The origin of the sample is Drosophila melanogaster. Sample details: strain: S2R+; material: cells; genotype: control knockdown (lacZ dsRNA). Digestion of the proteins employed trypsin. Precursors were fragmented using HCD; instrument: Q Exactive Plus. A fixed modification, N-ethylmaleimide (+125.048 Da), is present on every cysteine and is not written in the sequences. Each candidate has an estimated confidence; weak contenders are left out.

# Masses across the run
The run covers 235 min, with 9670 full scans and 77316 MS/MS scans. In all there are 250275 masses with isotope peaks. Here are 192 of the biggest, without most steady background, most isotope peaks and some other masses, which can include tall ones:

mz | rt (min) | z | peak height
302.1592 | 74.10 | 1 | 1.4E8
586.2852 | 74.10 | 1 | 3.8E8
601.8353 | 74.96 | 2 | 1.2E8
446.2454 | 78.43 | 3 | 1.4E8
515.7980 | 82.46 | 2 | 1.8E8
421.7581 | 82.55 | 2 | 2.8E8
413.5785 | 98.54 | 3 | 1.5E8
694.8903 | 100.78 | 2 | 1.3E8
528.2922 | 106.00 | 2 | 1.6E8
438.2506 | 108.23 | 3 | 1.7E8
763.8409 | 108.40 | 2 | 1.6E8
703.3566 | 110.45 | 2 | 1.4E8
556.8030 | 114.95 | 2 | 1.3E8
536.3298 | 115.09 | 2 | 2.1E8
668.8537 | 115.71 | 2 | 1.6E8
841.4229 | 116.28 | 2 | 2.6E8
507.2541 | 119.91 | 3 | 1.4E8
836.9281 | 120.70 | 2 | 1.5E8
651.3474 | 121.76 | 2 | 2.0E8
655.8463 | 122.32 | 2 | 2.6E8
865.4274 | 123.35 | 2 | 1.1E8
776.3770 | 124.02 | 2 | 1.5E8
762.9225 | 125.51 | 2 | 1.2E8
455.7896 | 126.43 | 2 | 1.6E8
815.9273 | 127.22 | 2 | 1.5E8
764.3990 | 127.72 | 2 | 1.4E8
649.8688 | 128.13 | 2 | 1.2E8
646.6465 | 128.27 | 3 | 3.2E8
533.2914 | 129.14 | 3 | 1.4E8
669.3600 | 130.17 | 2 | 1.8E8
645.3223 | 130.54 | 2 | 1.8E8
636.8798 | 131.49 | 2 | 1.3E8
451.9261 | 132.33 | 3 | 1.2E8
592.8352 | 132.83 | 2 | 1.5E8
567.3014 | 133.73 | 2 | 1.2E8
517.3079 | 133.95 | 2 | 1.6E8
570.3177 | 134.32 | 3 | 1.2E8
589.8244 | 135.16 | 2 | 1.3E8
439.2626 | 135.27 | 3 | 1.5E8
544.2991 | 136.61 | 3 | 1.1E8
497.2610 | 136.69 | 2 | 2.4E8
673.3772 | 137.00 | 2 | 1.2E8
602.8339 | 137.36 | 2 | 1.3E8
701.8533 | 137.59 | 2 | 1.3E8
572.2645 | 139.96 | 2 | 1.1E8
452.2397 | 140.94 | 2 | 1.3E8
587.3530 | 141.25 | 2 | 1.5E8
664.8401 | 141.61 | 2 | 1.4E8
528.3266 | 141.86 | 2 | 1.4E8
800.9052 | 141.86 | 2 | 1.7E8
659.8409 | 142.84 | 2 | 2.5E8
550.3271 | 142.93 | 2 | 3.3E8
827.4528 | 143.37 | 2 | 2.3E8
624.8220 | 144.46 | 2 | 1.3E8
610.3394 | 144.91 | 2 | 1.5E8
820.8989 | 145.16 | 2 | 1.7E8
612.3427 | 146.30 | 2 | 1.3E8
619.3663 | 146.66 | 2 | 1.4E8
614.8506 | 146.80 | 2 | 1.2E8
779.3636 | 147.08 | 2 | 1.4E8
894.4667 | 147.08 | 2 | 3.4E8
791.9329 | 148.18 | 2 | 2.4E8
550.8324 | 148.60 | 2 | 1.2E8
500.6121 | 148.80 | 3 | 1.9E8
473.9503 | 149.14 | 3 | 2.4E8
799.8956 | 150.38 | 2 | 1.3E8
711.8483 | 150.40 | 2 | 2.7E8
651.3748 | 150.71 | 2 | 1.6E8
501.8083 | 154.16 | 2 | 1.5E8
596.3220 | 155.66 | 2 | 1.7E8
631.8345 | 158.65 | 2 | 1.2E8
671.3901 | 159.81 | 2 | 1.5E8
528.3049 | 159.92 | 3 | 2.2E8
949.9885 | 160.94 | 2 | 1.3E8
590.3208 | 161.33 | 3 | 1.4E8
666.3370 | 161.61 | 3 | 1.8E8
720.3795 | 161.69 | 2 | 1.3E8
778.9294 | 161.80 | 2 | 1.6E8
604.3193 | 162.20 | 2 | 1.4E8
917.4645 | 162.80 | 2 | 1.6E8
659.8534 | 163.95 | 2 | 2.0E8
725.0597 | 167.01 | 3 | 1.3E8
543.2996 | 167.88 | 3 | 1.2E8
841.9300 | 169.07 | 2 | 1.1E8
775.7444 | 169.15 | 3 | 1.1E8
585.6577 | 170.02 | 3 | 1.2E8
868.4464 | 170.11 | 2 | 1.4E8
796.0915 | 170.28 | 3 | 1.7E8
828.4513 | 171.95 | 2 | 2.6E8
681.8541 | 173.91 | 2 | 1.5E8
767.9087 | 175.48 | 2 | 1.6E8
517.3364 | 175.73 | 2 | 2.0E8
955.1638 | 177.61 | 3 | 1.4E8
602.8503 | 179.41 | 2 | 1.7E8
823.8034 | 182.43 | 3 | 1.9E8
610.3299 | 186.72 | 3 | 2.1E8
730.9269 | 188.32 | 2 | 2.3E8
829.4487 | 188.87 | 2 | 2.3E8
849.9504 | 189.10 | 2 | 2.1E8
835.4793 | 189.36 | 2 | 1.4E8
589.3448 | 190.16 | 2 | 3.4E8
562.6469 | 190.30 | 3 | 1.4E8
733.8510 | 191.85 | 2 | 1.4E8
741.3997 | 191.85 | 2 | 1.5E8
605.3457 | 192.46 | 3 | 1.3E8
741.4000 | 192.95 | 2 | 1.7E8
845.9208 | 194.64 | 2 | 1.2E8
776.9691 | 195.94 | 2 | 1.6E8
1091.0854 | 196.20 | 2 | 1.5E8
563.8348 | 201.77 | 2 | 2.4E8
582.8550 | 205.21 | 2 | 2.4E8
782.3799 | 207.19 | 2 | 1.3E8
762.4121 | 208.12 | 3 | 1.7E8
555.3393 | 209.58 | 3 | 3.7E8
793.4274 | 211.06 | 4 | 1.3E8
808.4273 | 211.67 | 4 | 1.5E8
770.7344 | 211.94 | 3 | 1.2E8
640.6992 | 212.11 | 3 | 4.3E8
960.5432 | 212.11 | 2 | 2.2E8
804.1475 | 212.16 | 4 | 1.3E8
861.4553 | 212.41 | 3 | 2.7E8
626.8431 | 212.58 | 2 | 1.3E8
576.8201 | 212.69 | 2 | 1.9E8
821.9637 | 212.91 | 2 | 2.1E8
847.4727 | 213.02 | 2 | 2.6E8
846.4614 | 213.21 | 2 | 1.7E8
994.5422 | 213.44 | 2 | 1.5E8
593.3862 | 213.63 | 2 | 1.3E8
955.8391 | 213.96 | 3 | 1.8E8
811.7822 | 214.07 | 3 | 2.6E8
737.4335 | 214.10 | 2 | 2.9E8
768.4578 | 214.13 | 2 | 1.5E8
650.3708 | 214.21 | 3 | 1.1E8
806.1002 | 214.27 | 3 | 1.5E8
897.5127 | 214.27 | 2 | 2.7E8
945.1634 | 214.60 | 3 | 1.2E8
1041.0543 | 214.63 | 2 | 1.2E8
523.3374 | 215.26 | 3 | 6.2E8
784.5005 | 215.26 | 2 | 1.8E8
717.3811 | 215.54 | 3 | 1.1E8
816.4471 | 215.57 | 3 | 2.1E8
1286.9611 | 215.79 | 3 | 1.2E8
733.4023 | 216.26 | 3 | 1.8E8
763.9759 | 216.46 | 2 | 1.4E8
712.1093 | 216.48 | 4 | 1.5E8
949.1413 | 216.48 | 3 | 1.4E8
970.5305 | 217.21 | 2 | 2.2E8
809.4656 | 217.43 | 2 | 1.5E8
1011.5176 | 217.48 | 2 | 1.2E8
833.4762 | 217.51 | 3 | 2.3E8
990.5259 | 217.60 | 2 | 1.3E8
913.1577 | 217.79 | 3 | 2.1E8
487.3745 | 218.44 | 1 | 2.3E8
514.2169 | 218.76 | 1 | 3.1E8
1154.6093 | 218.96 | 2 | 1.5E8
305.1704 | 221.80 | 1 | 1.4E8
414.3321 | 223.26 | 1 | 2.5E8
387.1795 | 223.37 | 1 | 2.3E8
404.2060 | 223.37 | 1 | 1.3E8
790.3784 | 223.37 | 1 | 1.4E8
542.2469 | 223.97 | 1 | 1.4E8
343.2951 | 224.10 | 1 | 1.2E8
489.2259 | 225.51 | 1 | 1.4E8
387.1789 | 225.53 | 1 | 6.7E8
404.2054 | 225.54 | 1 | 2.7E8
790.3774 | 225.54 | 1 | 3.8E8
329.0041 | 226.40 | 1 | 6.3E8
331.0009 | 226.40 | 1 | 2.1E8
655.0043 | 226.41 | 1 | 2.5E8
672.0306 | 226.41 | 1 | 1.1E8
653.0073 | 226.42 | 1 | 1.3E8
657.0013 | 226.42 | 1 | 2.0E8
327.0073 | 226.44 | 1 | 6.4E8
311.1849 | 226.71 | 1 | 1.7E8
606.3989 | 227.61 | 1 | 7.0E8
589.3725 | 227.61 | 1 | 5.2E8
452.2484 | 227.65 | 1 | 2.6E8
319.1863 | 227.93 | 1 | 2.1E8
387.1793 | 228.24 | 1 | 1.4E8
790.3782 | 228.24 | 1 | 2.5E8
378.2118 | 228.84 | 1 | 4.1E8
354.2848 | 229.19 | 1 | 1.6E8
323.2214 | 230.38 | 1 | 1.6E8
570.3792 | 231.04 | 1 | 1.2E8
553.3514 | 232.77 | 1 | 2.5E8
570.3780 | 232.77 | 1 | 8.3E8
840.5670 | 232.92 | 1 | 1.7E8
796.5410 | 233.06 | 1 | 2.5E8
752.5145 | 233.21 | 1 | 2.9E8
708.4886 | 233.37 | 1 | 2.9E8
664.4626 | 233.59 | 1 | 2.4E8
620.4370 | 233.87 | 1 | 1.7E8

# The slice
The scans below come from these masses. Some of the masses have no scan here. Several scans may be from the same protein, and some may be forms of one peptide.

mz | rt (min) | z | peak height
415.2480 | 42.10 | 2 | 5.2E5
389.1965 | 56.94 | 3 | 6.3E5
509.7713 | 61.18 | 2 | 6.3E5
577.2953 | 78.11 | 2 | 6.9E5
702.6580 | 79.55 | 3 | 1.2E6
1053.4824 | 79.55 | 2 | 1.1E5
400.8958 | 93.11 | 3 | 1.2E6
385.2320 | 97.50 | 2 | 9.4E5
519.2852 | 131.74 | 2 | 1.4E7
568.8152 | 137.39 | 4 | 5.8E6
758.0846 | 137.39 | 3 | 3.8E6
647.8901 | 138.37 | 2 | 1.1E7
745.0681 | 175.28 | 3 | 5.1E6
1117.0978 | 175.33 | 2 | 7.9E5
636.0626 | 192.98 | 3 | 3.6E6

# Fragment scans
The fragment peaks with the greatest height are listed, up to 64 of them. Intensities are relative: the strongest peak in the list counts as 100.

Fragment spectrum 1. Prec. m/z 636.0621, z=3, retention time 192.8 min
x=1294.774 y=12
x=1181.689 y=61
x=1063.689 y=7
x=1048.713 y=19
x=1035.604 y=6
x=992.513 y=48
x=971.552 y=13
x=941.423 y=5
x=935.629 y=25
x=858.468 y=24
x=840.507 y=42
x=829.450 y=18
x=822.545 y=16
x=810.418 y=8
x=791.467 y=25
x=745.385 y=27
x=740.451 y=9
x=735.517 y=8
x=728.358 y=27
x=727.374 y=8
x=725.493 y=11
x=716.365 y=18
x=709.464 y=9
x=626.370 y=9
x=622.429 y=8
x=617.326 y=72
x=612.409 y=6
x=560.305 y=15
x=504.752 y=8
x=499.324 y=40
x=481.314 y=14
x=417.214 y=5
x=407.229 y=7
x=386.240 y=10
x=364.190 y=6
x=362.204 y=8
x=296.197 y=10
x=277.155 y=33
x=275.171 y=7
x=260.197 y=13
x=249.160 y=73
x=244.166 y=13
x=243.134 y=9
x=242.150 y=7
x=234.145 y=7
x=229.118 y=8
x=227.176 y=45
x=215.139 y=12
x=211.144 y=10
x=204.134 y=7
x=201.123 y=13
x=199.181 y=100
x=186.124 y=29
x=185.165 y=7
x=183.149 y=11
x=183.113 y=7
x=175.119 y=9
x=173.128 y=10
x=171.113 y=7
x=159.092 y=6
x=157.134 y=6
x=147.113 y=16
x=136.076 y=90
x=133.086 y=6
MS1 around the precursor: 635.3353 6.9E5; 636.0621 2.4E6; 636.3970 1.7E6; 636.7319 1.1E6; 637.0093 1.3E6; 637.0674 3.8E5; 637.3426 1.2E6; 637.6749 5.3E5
Ion assignments: y1 at 147.113 | y2 at 204.134 | y3 at 275.171 | y4 at 362.204 | y6 at 560.305 | y7 at 617.326 | y8 at 745.385 | y9 at 858.468 | y10 at 971.552 | y12 at 1181.689 | y13 at 1294.774 | y15++ at 740.451 | y17++ at 840.507 | b2 at 227.176 | b6 at 612.409 | b7 at 725.493 | b8 at 822.545 | b9 at 935.629 | b10 at 1048.713 | y2-H2O at 186.124 | y8-H2O at 727.374 | y8-NH3 at 728.358 | y8-H2O++ at 364.190 | b3-H2O at 296.197 | a2 at 199.181 | internal IG at 171.113 | internal IS-CO at 173.128 | internal IS-H2O at 183.113 | internal LP-CO at 183.149 | internal IS at 201.123 | internal LP at 211.144 | internal LQ at 242.150 | internal SIGK at 386.240
Call: IISIGKLPILLQGPTSAGK (prob. 99%)

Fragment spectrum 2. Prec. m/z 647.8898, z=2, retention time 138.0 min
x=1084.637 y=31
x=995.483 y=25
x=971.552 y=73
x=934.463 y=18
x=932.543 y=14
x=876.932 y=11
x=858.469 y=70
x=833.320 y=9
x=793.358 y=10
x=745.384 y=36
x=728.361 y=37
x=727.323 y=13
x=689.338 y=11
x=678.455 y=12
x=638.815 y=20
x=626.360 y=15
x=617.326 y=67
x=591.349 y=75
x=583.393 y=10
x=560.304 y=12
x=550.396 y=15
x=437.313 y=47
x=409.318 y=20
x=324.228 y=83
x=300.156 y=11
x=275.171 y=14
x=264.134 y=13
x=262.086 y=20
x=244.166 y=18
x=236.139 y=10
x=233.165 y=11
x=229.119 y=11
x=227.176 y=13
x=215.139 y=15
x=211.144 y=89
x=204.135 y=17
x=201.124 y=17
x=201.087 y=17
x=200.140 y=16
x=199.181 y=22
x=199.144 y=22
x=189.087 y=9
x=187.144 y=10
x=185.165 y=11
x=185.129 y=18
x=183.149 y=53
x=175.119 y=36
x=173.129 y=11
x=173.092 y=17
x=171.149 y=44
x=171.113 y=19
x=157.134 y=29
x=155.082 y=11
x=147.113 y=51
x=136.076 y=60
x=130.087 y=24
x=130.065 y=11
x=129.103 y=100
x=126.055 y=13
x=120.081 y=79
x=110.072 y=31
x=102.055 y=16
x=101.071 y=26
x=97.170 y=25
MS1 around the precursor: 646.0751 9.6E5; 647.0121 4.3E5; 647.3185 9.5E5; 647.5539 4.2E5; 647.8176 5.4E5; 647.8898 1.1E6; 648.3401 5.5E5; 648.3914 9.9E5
Compared with scan 1, the neutral mass is about 611.40 Da lighter. The peaks in common include that scan's y1, y2, y3, y6, y7, y8, y9 and y10. Shifted by that mass: that scan's b8 to 211.144 (b2 here), b9 to 324.228 (b3 here), b10 to 437.313 (b4 here).
Ion assignments: y1 at 147.113 | y2 at 204.135 | y3 at 275.171 | y6 at 560.304 | y7 at 617.326 | y8 at 745.384 | y9 at 858.469 | y10 at 971.552 | y11 at 1084.637 | y12++ at 591.349 | b2 at 211.144 | b3 at 324.228 | b4 at 437.313 | b5 at 550.396 | b6 at 678.455 | y1-H2O at 129.103 | y1-NH3 at 130.087 | y8-NH3 at 728.361 | a2 at 183.149 | a4 at 409.318 | internal GP at 155.082 | internal TS at 189.087 | internal IL-CO at 199.181 | internal IL at 227.176 | Imm-Q at 101.071
Call: LPILLQGPTSAGK (prob. 99%)

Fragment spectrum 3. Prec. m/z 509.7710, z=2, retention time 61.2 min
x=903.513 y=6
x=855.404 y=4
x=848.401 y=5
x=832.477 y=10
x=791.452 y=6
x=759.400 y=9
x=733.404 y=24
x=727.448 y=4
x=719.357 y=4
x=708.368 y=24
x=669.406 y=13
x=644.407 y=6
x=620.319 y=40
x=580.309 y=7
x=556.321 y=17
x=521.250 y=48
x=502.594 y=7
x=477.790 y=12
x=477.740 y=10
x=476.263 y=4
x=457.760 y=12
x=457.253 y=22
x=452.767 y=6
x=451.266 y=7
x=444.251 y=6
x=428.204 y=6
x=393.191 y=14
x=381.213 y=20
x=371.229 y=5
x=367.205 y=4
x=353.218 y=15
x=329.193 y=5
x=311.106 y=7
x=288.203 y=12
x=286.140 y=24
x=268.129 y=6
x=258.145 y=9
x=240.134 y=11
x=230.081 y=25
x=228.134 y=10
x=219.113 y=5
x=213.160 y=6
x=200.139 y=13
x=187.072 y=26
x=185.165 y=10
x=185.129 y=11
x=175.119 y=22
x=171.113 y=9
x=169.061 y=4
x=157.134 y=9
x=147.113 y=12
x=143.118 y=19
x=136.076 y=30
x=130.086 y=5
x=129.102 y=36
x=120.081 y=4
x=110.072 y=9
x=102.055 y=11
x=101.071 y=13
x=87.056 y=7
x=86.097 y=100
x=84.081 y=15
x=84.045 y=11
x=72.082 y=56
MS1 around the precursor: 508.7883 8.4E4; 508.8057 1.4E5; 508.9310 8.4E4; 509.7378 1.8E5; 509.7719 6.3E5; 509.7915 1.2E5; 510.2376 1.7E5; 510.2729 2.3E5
Ion assignments: y1 at 175.119 | y3 at 393.191 | y4 at 521.250 | y5 at 620.319 | y6 at 733.404 | y6++ at 367.205 | y7 at 832.477 | b2 at 187.072 | b3 at 286.140 | y3-CH4SO at 329.193 | y4-CH4SO at 457.253 | y5-CH4SO at 556.321 | y6-CH4SO at 669.406 | b2-H2O at 169.061 | b3-H2O at 268.129 | b4-H2O at 381.213 | a1 at 102.055 | a3 at 258.145 | internal VL-CO at 185.165 | internal VQ-CO at 200.139 | internal VL at 213.160 | internal VQ at 228.134 | Imm-V at 72.082 | Imm-E-H2O at 84.045 | Imm-L/I at 86.097 | Imm-Q at 101.071
Call: EGVLVQAM[Oxidation]R (prob. 99%)
Likely interfering peptide: YM[Oxidation]QELYR [z=2] - b2 at 311.106 | y3 at 451.266 | y4 at 580.309 | y5 at 708.368 | y6 at 855.404

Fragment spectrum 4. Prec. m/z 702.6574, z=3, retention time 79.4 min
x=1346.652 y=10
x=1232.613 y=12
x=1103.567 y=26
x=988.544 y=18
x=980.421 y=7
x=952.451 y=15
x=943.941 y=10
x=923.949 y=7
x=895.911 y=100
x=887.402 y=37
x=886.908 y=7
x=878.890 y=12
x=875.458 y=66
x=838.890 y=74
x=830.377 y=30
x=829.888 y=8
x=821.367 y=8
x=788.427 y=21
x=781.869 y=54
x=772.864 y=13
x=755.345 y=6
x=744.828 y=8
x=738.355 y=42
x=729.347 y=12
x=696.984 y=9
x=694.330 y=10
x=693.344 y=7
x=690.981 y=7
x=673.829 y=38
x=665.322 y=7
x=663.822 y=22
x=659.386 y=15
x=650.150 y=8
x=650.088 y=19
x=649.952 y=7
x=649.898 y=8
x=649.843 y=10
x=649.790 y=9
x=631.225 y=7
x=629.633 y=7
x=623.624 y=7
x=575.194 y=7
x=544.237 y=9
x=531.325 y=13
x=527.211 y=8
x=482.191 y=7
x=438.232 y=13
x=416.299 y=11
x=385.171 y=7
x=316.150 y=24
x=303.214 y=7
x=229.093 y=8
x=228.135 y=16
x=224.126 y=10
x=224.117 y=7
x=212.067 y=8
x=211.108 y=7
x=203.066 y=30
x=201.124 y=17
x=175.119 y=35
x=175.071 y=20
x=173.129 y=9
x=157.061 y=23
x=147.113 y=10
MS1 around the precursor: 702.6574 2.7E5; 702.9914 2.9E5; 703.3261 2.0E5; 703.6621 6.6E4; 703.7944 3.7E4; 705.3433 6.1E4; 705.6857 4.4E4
Ion assignments: y1 at 175.119 | y2 at 303.214 | y3 at 416.299 | y4 at 531.325 | y5 at 659.386 | y6 at 788.427 | y7 at 875.458 | y7++ at 438.232 | y8 at 988.544 | y9 at 1103.567 | y10 at 1232.613 | y11 at 1346.652 | y11++ at 673.829 | y12++ at 738.355 | y13++ at 781.869 | y14++ at 838.890 | y15++ at 895.911 | y16++ at 952.451 | b2 at 203.066 | b3 at 316.150 | b5 at 544.237 | y11-NH3++ at 665.322 | y12-H2O++ at 729.347 | y13-H2O++ at 772.864 | y14-H2O++ at 829.888 | y14-NH3++ at 830.377 | y15-H2O++ at 886.908 | y15-NH3++ at 887.402 | y16-NH3++ at 943.941 | b5-NH3 at 527.211 | a2 at 175.071 | p-NH3+++ at 696.984 | internal IS-CO at 173.129 | internal IS at 201.124 | internal LN at 228.135 | internal NN at 229.093
Call: SDLNNSENEDISEQDLKR (prob. 99%)

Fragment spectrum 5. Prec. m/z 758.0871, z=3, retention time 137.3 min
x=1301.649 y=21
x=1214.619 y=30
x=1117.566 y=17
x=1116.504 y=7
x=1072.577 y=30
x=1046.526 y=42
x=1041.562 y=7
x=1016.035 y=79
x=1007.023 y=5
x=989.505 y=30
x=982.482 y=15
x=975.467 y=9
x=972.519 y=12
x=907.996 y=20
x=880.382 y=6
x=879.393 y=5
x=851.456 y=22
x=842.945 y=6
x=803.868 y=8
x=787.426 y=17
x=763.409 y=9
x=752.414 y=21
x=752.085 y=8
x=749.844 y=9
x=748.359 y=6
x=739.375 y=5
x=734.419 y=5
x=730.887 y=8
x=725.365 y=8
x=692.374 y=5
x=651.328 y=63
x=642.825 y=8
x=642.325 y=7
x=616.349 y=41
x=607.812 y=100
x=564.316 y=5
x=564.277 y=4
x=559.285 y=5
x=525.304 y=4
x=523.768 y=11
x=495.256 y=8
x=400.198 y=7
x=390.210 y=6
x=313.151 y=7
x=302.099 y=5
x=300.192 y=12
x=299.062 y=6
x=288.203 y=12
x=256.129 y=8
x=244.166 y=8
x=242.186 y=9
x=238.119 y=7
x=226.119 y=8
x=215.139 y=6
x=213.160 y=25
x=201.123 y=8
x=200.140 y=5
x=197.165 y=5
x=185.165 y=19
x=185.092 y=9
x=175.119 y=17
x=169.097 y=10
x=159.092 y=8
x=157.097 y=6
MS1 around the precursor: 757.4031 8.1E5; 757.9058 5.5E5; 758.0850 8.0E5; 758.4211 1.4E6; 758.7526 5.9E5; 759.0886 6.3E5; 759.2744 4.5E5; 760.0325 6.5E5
Ion assignments: y1 at 175.119 | y2 at 288.203 | y6 at 734.419 | y11++ at 616.349 | y13++ at 730.887 | y14++ at 787.426 | y15++ at 851.456 | y16++ at 907.996 | y17++ at 972.519 | y18++ at 1016.035 | y19++ at 1072.577 | b2 at 242.186 | b9 at 1041.562 | y15-NH3++ at 842.945 | y18-H2O++ at 1007.023 | p-H2O+++ at 752.085 | p-NH3+++ at 752.414
Call: KLSELQLNDGLGNRPVYSLR (prob. 99%)

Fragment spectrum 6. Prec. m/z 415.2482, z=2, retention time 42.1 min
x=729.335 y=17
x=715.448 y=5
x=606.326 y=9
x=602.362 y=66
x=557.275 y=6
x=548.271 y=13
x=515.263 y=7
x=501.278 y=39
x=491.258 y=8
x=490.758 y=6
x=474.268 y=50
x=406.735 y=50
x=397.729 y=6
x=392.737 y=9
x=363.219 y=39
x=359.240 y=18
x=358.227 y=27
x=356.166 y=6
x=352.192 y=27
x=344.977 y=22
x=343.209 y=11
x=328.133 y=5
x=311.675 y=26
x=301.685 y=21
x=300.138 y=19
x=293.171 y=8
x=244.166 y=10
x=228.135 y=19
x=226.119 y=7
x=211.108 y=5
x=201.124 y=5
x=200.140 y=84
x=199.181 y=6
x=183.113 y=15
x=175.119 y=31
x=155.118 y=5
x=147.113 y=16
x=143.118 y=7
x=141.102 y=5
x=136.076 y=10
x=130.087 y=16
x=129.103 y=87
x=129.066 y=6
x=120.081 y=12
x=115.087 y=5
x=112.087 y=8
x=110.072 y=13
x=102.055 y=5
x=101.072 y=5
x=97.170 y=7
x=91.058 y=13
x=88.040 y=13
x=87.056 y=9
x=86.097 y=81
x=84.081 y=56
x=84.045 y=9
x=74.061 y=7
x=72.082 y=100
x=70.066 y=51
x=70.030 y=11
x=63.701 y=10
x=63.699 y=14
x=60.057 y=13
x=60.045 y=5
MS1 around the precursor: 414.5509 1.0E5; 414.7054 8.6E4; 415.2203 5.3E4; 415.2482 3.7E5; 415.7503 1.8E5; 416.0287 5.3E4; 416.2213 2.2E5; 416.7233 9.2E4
Ion assignments: y1 at 175.119 | y3 at 359.240 | y4 at 474.268 | y5 at 602.362 | y5++ at 301.685 | y6 at 715.448 | y6++ at 358.227 | b2 at 228.135 | y5-NH3++ at 293.171 | b2-NH3 at 211.108 | a1 at 87.056 | a2 at 200.140 | p-NH3++ at 406.735 | Imm-K-NH3 at 84.081 | Imm-L/I at 86.097 | Imm-D at 88.040 | Imm-R-NH3 at 112.087
Call: NLKDLAR (prob. 95%)

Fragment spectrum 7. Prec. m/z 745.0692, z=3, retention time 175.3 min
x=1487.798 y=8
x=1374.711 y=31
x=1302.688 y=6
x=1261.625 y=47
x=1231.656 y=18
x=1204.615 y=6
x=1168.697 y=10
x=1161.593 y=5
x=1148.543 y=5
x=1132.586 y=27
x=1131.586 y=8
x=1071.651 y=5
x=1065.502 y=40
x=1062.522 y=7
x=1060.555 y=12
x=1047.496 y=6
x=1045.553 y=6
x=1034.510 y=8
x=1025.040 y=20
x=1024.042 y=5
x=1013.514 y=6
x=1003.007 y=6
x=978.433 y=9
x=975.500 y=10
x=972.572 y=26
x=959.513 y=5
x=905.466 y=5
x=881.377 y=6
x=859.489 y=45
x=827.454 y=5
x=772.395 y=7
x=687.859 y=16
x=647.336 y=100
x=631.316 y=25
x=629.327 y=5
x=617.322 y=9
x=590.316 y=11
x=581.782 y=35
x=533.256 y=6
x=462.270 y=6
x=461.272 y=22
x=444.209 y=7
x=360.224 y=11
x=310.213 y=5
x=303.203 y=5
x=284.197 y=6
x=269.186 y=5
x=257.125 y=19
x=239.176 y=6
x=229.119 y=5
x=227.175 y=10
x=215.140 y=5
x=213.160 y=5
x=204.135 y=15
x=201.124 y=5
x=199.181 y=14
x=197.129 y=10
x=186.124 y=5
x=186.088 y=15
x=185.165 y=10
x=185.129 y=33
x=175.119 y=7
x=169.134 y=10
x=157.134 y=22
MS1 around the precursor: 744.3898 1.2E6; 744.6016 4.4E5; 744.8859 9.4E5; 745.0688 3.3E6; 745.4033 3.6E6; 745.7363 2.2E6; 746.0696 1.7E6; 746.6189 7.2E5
Ion assignments: y2 at 204.135 | y3 at 303.203 | y4 at 360.224 | y5 at 461.272 | y6 at 590.316 | y7 at 647.336 | y9 at 859.489 | y10 at 972.572 | y11 at 1071.651 | y12 at 1168.697 | y18++ at 975.500 | y19++ at 1025.040 | y20++ at 1060.555 | b2 at 185.129 | b3 at 284.197 | b9 at 1065.502 | b9++ at 533.256 | b10++ at 581.782 | b11 at 1261.625 | b11++ at 631.316 | b12 at 1374.711 | b12++ at 687.859 | b13 at 1487.798 | y2-H2O at 186.124 | y7-H2O at 629.327 | b9-H2O at 1047.496 | a2 at 157.134 | internal PV-CO at 169.134 | internal VL-CO at 185.165 | internal PV at 197.129 | internal VT at 201.124 | internal VL at 213.160 | internal PVL at 310.213
Call: IAVCVTHSEPVLLVGETGVGK (prob. 99%)
Likely interfering peptide: LIRETYEEIGLNPADVVYVEAHGTGTK [z=4] - b2 at 227.175 | b8 at 1034.510 | y10 at 1062.522 | y11 at 1161.593 | b10 at 1204.615

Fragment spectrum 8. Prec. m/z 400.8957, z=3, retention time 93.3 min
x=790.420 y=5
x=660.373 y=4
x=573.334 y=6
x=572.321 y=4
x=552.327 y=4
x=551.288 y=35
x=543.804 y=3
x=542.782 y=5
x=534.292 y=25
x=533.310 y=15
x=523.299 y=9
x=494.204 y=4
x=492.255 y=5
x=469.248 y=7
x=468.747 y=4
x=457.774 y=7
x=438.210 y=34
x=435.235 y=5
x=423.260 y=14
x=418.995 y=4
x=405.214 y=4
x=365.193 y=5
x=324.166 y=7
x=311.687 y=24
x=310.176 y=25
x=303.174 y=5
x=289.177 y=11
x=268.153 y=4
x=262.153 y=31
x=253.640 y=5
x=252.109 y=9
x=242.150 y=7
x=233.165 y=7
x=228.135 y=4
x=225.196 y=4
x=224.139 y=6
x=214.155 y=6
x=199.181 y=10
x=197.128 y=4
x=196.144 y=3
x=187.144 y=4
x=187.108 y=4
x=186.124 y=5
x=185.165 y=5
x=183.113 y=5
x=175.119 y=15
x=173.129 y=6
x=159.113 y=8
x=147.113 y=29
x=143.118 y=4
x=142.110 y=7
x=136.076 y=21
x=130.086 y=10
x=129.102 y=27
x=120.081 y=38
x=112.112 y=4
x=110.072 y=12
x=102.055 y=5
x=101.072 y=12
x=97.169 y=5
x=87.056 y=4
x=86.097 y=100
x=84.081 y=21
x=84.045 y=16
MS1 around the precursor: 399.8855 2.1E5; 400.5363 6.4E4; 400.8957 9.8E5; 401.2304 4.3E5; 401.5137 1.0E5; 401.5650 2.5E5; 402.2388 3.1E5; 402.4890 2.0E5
Ion assignments: y1 at 147.113 | y2 at 310.176 | y3 at 423.260 | b2 at 187.108 | b3 at 324.166 | b4 at 438.210 | b5 at 551.288 | y1-H2O at 129.102 | y1-NH3 at 130.086 | y4-H2O at 533.310 | y4-NH3 at 534.292 | a2 at 159.113 | a5 at 523.299 | internal QL-CO at 214.155 | internal NI at 228.135 | internal QL at 242.150 | internal HN at 252.109 | internal HNI at 365.193 | internal QLY at 405.214 | Imm-Q-NH3 at 84.045 | Imm-K-NH3 at 84.081 | Imm-L/I at 86.097 | Imm-N at 87.056 | Imm-Q at 101.072 | Imm-H at 110.072 | Imm-Y at 136.076
Call: SVHNIVQLYK (prob. 99%)

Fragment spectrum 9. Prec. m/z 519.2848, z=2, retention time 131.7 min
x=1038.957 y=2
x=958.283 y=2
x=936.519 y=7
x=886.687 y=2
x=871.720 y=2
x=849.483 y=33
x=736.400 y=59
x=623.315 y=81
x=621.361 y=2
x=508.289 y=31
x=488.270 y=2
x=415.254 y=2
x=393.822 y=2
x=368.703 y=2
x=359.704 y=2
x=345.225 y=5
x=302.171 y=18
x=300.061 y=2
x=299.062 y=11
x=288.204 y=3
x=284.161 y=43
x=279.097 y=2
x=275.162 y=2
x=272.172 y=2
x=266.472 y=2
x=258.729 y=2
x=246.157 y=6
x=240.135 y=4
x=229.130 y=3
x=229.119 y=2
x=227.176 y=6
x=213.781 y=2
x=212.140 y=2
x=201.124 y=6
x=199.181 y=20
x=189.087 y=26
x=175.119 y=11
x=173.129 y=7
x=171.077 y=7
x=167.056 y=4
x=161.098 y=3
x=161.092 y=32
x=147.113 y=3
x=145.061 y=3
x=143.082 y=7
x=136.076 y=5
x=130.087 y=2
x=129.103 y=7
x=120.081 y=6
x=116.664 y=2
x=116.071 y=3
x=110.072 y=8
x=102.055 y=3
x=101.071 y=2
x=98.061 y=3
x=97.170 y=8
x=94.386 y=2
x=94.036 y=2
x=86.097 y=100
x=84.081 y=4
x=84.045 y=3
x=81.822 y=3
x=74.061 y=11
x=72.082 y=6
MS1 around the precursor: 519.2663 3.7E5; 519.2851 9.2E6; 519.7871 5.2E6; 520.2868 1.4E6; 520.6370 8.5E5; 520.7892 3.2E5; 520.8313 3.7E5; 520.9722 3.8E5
Ion assignments: y1 at 175.119 | y2 at 246.157 | y3 at 345.225 | y4 at 508.289 | y5 at 623.315 | y6 at 736.400 | y6++ at 368.703 | y7 at 849.483 | y8 at 936.519 | b2 at 189.087 | b3 at 302.171 | b4 at 415.254 | y2-NH3 at 229.130 | b2-H2O at 171.077 | b3-H2O at 284.161 | a1 at 74.061 | a2 at 161.092 | internal SL-CO at 173.129 | internal LI-CO at 199.181 | internal SL at 201.124 | internal LI at 227.176 | internal ID at 229.119 | internal DY at 279.097 | Imm-V at 72.082 | Imm-L/I at 86.097 | Imm-Y at 136.076
Call: TSLIDYVAR (prob. 99%)

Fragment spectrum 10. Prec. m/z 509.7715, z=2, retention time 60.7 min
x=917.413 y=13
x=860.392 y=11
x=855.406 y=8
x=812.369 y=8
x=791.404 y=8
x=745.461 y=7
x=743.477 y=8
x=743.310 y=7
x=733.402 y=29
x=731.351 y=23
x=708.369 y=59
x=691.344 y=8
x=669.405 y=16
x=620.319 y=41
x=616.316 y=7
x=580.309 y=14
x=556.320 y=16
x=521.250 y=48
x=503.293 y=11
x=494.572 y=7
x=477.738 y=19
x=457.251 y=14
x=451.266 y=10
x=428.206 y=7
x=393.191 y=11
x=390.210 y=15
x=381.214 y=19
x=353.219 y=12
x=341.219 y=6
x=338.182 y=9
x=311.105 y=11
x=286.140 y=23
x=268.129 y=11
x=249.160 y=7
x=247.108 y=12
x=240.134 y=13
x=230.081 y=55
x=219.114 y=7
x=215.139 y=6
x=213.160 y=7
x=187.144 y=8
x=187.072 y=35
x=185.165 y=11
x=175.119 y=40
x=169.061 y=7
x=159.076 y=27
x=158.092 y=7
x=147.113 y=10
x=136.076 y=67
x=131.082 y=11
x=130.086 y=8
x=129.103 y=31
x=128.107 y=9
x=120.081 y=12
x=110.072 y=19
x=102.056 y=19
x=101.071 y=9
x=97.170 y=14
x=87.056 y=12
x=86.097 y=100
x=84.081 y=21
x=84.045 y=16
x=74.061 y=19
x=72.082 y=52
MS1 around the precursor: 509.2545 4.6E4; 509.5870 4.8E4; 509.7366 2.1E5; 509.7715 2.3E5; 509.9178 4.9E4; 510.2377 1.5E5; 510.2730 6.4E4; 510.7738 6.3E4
Same precursor as scan 3 and at about the same time. Recurring here: that scan's b2, b3, y1, y3, y4, y5 and y6.
Ion assignments: y1 at 175.119 | y3 at 393.191 | y4 at 521.250 | y5 at 620.319 | y6 at 733.402 | b2 at 187.072 | b3 at 286.140 | y1-NH3 at 158.092 | y4-CH4SO at 457.251 | y5-CH4SO at 556.320 | y6-CH4SO at 669.405 | b2-H2O at 169.061 | b3-H2O at 268.129 | b4-H2O at 381.214 | a1 at 102.056 | a2 at 159.076 | internal LVQ at 341.219 | Imm-V at 72.082 | Imm-E-H2O at 84.045 | Imm-L/I at 86.097 | Imm-Q at 101.071
Call: EGVLVQAM[Oxidation]R (prob. 99%)
Likely interfering peptide: YM[Oxidation]QELYR [z=2] - b2 at 311.105 | y2 at 338.182 | y3 at 451.266 | y4 at 580.309 | y5 at 708.369 | y6 at 855.406

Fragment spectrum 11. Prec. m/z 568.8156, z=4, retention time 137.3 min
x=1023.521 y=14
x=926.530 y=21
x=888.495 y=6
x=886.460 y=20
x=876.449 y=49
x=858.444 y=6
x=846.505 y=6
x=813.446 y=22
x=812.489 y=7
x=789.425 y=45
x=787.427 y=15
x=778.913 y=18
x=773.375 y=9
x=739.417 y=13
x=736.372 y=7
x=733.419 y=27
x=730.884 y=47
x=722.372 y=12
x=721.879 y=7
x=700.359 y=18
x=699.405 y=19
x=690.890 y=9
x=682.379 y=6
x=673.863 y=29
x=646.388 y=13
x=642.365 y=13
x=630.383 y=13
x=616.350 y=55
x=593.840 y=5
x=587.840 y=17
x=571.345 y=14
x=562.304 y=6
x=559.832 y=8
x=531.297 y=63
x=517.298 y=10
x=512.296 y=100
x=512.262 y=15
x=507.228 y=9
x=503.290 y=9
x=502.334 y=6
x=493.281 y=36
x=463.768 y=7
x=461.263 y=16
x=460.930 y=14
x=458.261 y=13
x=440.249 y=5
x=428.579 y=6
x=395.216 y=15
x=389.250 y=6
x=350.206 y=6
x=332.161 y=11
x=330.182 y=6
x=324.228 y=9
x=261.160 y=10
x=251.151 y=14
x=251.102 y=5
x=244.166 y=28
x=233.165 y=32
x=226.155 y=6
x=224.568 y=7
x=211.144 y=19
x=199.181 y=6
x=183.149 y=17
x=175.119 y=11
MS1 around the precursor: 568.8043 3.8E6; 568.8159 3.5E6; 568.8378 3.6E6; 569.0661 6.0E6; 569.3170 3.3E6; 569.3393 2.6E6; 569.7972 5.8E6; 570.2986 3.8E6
The same neutral mass as scan 5, in a different charge state and at about the same time. Shared peaks include scan 5's y1, y11++, y13++ and y14++.
Ion assignments: y1 at 175.119 | y9++ at 531.297 | y10++ at 587.840 | y11++ at 616.350 | y12++ at 673.863 | y13++ at 730.884 | y14++ at 787.427 | b4 at 458.261 | b5 at 571.345 | b6 at 699.405 | b6++ at 350.206 | b7 at 812.489 | b8 at 926.530 | b8++ at 463.768 | y13-H2O++ at 721.879 | y13-NH3++ at 722.372 | y14-NH3++ at 778.913 | b4-H2O at 440.249 | b6-NH3 at 682.379
Call: KLSELQLNDGLGNRPVYSLR (prob. 90%)

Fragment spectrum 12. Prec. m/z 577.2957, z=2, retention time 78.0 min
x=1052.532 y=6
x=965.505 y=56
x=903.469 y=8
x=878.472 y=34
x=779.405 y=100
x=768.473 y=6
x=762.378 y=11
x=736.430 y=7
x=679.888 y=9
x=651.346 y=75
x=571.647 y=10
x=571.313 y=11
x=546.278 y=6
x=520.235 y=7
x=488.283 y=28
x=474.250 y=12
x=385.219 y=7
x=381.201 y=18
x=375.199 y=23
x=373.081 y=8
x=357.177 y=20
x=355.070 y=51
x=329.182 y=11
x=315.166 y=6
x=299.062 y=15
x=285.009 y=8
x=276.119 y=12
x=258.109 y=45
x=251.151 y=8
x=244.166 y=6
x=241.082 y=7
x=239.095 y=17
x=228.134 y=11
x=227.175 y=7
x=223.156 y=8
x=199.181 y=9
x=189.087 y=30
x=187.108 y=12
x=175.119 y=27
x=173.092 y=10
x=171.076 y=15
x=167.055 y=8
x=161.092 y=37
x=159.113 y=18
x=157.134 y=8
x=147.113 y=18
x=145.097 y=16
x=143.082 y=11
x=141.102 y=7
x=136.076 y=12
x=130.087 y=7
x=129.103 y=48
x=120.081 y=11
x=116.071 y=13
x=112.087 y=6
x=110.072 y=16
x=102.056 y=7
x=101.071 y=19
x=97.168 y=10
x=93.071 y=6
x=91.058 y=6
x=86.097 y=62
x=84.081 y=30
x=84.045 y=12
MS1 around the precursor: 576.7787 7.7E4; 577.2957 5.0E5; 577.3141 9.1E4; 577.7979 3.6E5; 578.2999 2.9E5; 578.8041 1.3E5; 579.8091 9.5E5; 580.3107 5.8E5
Ion assignments: y1 at 175.119 | y3 at 375.199 | y4 at 488.283 | y5 at 651.346 | y7 at 878.472 | y8 at 965.505 | y9 at 1052.532 | b2 at 189.087 | b3 at 276.119 | y6-H2O++ at 381.201 | y8-H2O++ at 474.250 | b2-H2O at 171.076 | b3-H2O at 258.109 | b4-H2O at 357.177 | a2 at 161.092 | internal SV-CO at 159.113 | internal SV at 187.108 | internal VQ at 228.134 | internal SVQ at 315.166 | Imm-E-H2O at 84.045 | Imm-L/I at 86.097 | Imm-Q at 101.071 | Imm-E at 102.056 | Imm-R-NH3 at 112.087 | Imm-Y at 136.076
Call: TSSVQYLAER (prob. 99%)

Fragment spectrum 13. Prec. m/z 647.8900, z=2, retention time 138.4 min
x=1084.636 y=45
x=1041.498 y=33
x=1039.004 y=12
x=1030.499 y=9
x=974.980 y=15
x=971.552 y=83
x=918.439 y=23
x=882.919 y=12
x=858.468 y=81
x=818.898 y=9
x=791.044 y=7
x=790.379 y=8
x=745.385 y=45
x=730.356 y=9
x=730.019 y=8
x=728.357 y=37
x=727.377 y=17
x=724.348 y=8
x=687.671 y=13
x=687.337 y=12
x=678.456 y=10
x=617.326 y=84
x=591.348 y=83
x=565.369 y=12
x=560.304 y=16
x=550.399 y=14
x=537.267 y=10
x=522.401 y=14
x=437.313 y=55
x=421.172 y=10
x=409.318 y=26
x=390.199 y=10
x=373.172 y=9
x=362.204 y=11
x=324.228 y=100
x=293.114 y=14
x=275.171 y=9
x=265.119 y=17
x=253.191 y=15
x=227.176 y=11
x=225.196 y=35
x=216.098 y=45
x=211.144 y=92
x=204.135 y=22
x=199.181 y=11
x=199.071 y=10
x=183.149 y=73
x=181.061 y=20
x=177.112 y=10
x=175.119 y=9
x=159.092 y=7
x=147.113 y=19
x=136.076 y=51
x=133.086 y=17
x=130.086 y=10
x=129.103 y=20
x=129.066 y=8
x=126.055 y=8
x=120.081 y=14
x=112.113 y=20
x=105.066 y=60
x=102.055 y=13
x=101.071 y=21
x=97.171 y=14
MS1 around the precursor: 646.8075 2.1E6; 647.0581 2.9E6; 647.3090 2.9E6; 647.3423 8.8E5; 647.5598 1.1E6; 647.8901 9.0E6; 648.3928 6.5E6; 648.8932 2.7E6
The same precursor as scan 2 and at about the same time. The peaks in common include that scan's y3, y6, y7, y8, y9, y10, y11 and y12++.
Ion assignments: y1 at 147.113 | y2 at 204.135 | y3 at 275.171 | y4 at 362.204 | y6 at 560.304 | y7 at 617.326 | y8 at 745.385 | y9 at 858.468 | y10 at 971.552 | y11 at 1084.636 | y12++ at 591.348 | b2 at 211.144 | b3 at 324.228 | b4 at 437.313 | b5 at 550.399 | b6 at 678.456 | y1-H2O at 129.103 | y1-NH3 at 130.086 | y8-H2O at 727.377 | y8-NH3 at 728.357 | a2 at 183.149 | a4 at 409.318 | a5 at 522.401 | internal AG at 129.066 | internal IL-CO at 199.181 | internal SAG at 216.098 | internal IL at 227.176 | internal PILLQ at 565.369 | Imm-Q at 101.071
Call: LPILLQGPTSAGK (prob. 99%)

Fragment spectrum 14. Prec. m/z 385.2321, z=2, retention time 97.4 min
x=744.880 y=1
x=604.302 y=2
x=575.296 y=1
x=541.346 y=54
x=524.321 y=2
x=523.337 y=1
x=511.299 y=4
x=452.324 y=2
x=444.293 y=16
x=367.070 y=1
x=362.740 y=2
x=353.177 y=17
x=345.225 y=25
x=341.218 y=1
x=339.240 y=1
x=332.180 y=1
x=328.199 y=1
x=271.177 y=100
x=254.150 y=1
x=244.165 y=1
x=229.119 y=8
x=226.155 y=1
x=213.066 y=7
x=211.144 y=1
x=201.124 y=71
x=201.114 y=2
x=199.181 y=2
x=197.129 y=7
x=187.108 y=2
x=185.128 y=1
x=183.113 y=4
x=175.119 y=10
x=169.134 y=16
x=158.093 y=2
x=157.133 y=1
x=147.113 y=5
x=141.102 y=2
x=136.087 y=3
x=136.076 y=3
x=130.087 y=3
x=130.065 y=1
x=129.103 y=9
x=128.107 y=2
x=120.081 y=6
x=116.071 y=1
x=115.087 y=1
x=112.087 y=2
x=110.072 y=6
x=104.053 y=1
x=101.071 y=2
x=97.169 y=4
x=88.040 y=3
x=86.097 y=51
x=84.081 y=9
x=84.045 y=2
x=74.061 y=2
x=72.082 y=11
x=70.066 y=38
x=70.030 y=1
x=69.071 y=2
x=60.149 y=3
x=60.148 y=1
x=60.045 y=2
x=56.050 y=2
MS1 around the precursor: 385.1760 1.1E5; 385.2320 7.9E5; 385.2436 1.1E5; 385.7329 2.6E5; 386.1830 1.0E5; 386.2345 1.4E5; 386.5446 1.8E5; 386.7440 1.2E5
Ion assignments: y1 at 175.119 | y3 at 345.225 | y4 at 444.293 | y5 at 541.346 | y5++ at 271.177 | b2 at 229.119 | y1-NH3 at 158.093 | y3-NH3 at 328.199 | y5-NH3 at 524.321 | a1 at 88.040 | a2 at 201.124 | internal PV-CO at 169.134 | internal PV at 197.129 | internal LP at 211.144 | internal PVG at 254.150 | Imm-P at 70.066 | Imm-V at 72.082 | Imm-L/I at 86.097 | Imm-R-NH3 at 112.087
Call: DLPVGIR (prob. 60%)

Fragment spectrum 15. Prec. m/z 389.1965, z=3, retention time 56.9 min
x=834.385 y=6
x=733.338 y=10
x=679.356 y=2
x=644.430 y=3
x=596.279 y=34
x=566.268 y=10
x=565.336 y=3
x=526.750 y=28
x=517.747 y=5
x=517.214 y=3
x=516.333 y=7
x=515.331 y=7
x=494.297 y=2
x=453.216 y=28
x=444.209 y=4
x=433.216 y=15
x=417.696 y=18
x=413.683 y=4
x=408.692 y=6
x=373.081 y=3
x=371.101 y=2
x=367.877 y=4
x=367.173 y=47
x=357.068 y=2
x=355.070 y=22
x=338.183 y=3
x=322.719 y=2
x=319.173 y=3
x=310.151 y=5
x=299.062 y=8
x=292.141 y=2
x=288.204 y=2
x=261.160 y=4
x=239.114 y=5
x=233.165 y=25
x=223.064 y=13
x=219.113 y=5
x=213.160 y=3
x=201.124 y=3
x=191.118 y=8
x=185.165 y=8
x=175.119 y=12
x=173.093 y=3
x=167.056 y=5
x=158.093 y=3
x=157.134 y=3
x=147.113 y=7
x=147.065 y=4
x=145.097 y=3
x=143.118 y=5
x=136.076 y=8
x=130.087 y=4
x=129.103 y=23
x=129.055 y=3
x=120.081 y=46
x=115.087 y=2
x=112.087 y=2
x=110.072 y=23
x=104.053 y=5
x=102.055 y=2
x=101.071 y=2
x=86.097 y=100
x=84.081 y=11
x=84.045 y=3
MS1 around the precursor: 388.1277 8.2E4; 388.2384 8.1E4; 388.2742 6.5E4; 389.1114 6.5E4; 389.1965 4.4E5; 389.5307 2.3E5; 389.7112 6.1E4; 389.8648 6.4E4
Ion assignments: y1 at 175.119 | y3 at 319.173 | y4 at 433.216 | y5 at 596.279 | y6 at 733.338 | y6++ at 367.173 | y7 at 834.385 | y7++ at 417.696 | y8++ at 453.216 | y9++ at 526.750 | b2 at 261.160 | y1-NH3 at 158.093 | y7-H2O++ at 408.692 | y8-H2O++ at 444.209 | y9-H2O++ at 517.747 | a2 at 233.165 | internal AT-CO at 145.097 | internal AT at 173.093 | internal FA-CO at 191.118 | internal FA at 219.113 | internal TH at 239.114 | internal ATH-H2O at 292.141 | internal ATH at 310.151 | Imm-L/I at 86.097 | Imm-H at 110.072 | Imm-R-NH3 at 112.087 | Imm-F at 120.081 | Imm-Y at 136.076
Call: LFATHYNSGR (prob. 99%)

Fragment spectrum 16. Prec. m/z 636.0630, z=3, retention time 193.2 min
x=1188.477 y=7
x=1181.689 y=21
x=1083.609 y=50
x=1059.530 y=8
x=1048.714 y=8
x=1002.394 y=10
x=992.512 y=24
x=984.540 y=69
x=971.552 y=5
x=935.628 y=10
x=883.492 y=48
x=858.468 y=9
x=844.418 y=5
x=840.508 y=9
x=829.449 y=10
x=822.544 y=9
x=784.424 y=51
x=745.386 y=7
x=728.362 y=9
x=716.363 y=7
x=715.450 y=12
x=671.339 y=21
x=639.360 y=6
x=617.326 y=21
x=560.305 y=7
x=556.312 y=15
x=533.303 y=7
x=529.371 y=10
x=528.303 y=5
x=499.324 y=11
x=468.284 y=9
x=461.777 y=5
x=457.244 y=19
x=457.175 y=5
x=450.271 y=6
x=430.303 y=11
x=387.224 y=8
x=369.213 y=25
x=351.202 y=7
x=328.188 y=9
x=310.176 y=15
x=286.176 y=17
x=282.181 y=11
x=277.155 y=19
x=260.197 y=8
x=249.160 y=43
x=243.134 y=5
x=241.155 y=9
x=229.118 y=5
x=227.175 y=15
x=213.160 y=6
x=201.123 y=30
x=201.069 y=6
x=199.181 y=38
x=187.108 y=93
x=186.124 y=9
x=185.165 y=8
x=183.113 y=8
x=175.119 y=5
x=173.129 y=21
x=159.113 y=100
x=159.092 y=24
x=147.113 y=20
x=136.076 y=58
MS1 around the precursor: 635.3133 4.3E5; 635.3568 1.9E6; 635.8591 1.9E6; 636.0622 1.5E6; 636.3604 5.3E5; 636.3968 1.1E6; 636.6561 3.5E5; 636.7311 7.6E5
Same precursor as scan 1 and at about the same time. Shared peaks include scan 1's y1, y6, y7, y8, y9, y10, y12 and y17++.
Ion assignments: y1 at 147.113 | y6 at 560.305 | y7 at 617.326 | y8 at 745.386 | y9 at 858.468 | y10 at 971.552 | y12 at 1181.689 | y17++ at 840.508 | b2 at 227.175 | b8 at 822.544 | b9 at 935.628 | b10 at 1048.714 | y2-H2O at 186.124 | y2-NH3 at 187.108 | y8-NH3 at 728.362 | a2 at 199.181
Call: IISIGKLPILLQGPTSAGK (prob. 99%)

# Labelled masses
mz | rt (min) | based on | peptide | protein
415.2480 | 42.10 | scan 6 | NLKDLAR | Midasin (A8DYB0)
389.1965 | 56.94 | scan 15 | LFATHYNSGR | Midasin (A8DYB0)
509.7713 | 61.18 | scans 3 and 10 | EGVLVQAM[Oxidation]R | Midasin (A8DYB0)
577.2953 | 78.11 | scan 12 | TSSVQYLAER | Midasin (A8DYB0)
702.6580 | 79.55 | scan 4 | SDLNNSENEDISEQDLKR | Midasin (A8DYB0)
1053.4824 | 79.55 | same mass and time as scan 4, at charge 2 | SDLNNSENEDISEQDLKR | Midasin (A8DYB0)
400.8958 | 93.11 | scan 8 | SVHNIVQLYK | Midasin (A8DYB0)
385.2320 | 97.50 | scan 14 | DLPVGIR (uncertain) | Midasin (A8DYB0), if the peptide is right
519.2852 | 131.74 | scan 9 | TSLIDYVAR | Midasin (A8DYB0)
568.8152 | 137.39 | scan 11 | KLSELQLNDGLGNRPVYSLR | Midasin (A8DYB0)
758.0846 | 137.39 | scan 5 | KLSELQLNDGLGNRPVYSLR | Midasin (A8DYB0)
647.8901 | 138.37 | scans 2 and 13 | LPILLQGPTSAGK | Midasin (A8DYB0)
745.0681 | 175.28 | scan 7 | IAVCVTHSEPVLLVGETGVGK | Midasin (A8DYB0)
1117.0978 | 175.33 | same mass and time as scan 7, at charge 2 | IAVCVTHSEPVLLVGETGVGK | Midasin (A8DYB0)
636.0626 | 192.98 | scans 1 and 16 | IISIGKLPILLQGPTSAGK | Midasin (A8DYB0)

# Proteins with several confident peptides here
- Scans 1, 2, 3, 4, 5, 6, 7, 8, 9, 10, 11, 12, 13, 15 and 16: 11 peptides of Midasin (Dmel\CG13185, A8DYB0). These scans cover residues 687-704, 738-768, 826-835, 1003-1012, 1016-1035, 1133-1167 and 1203-1211 of its 5526 residues. Scan 14 may belong here too.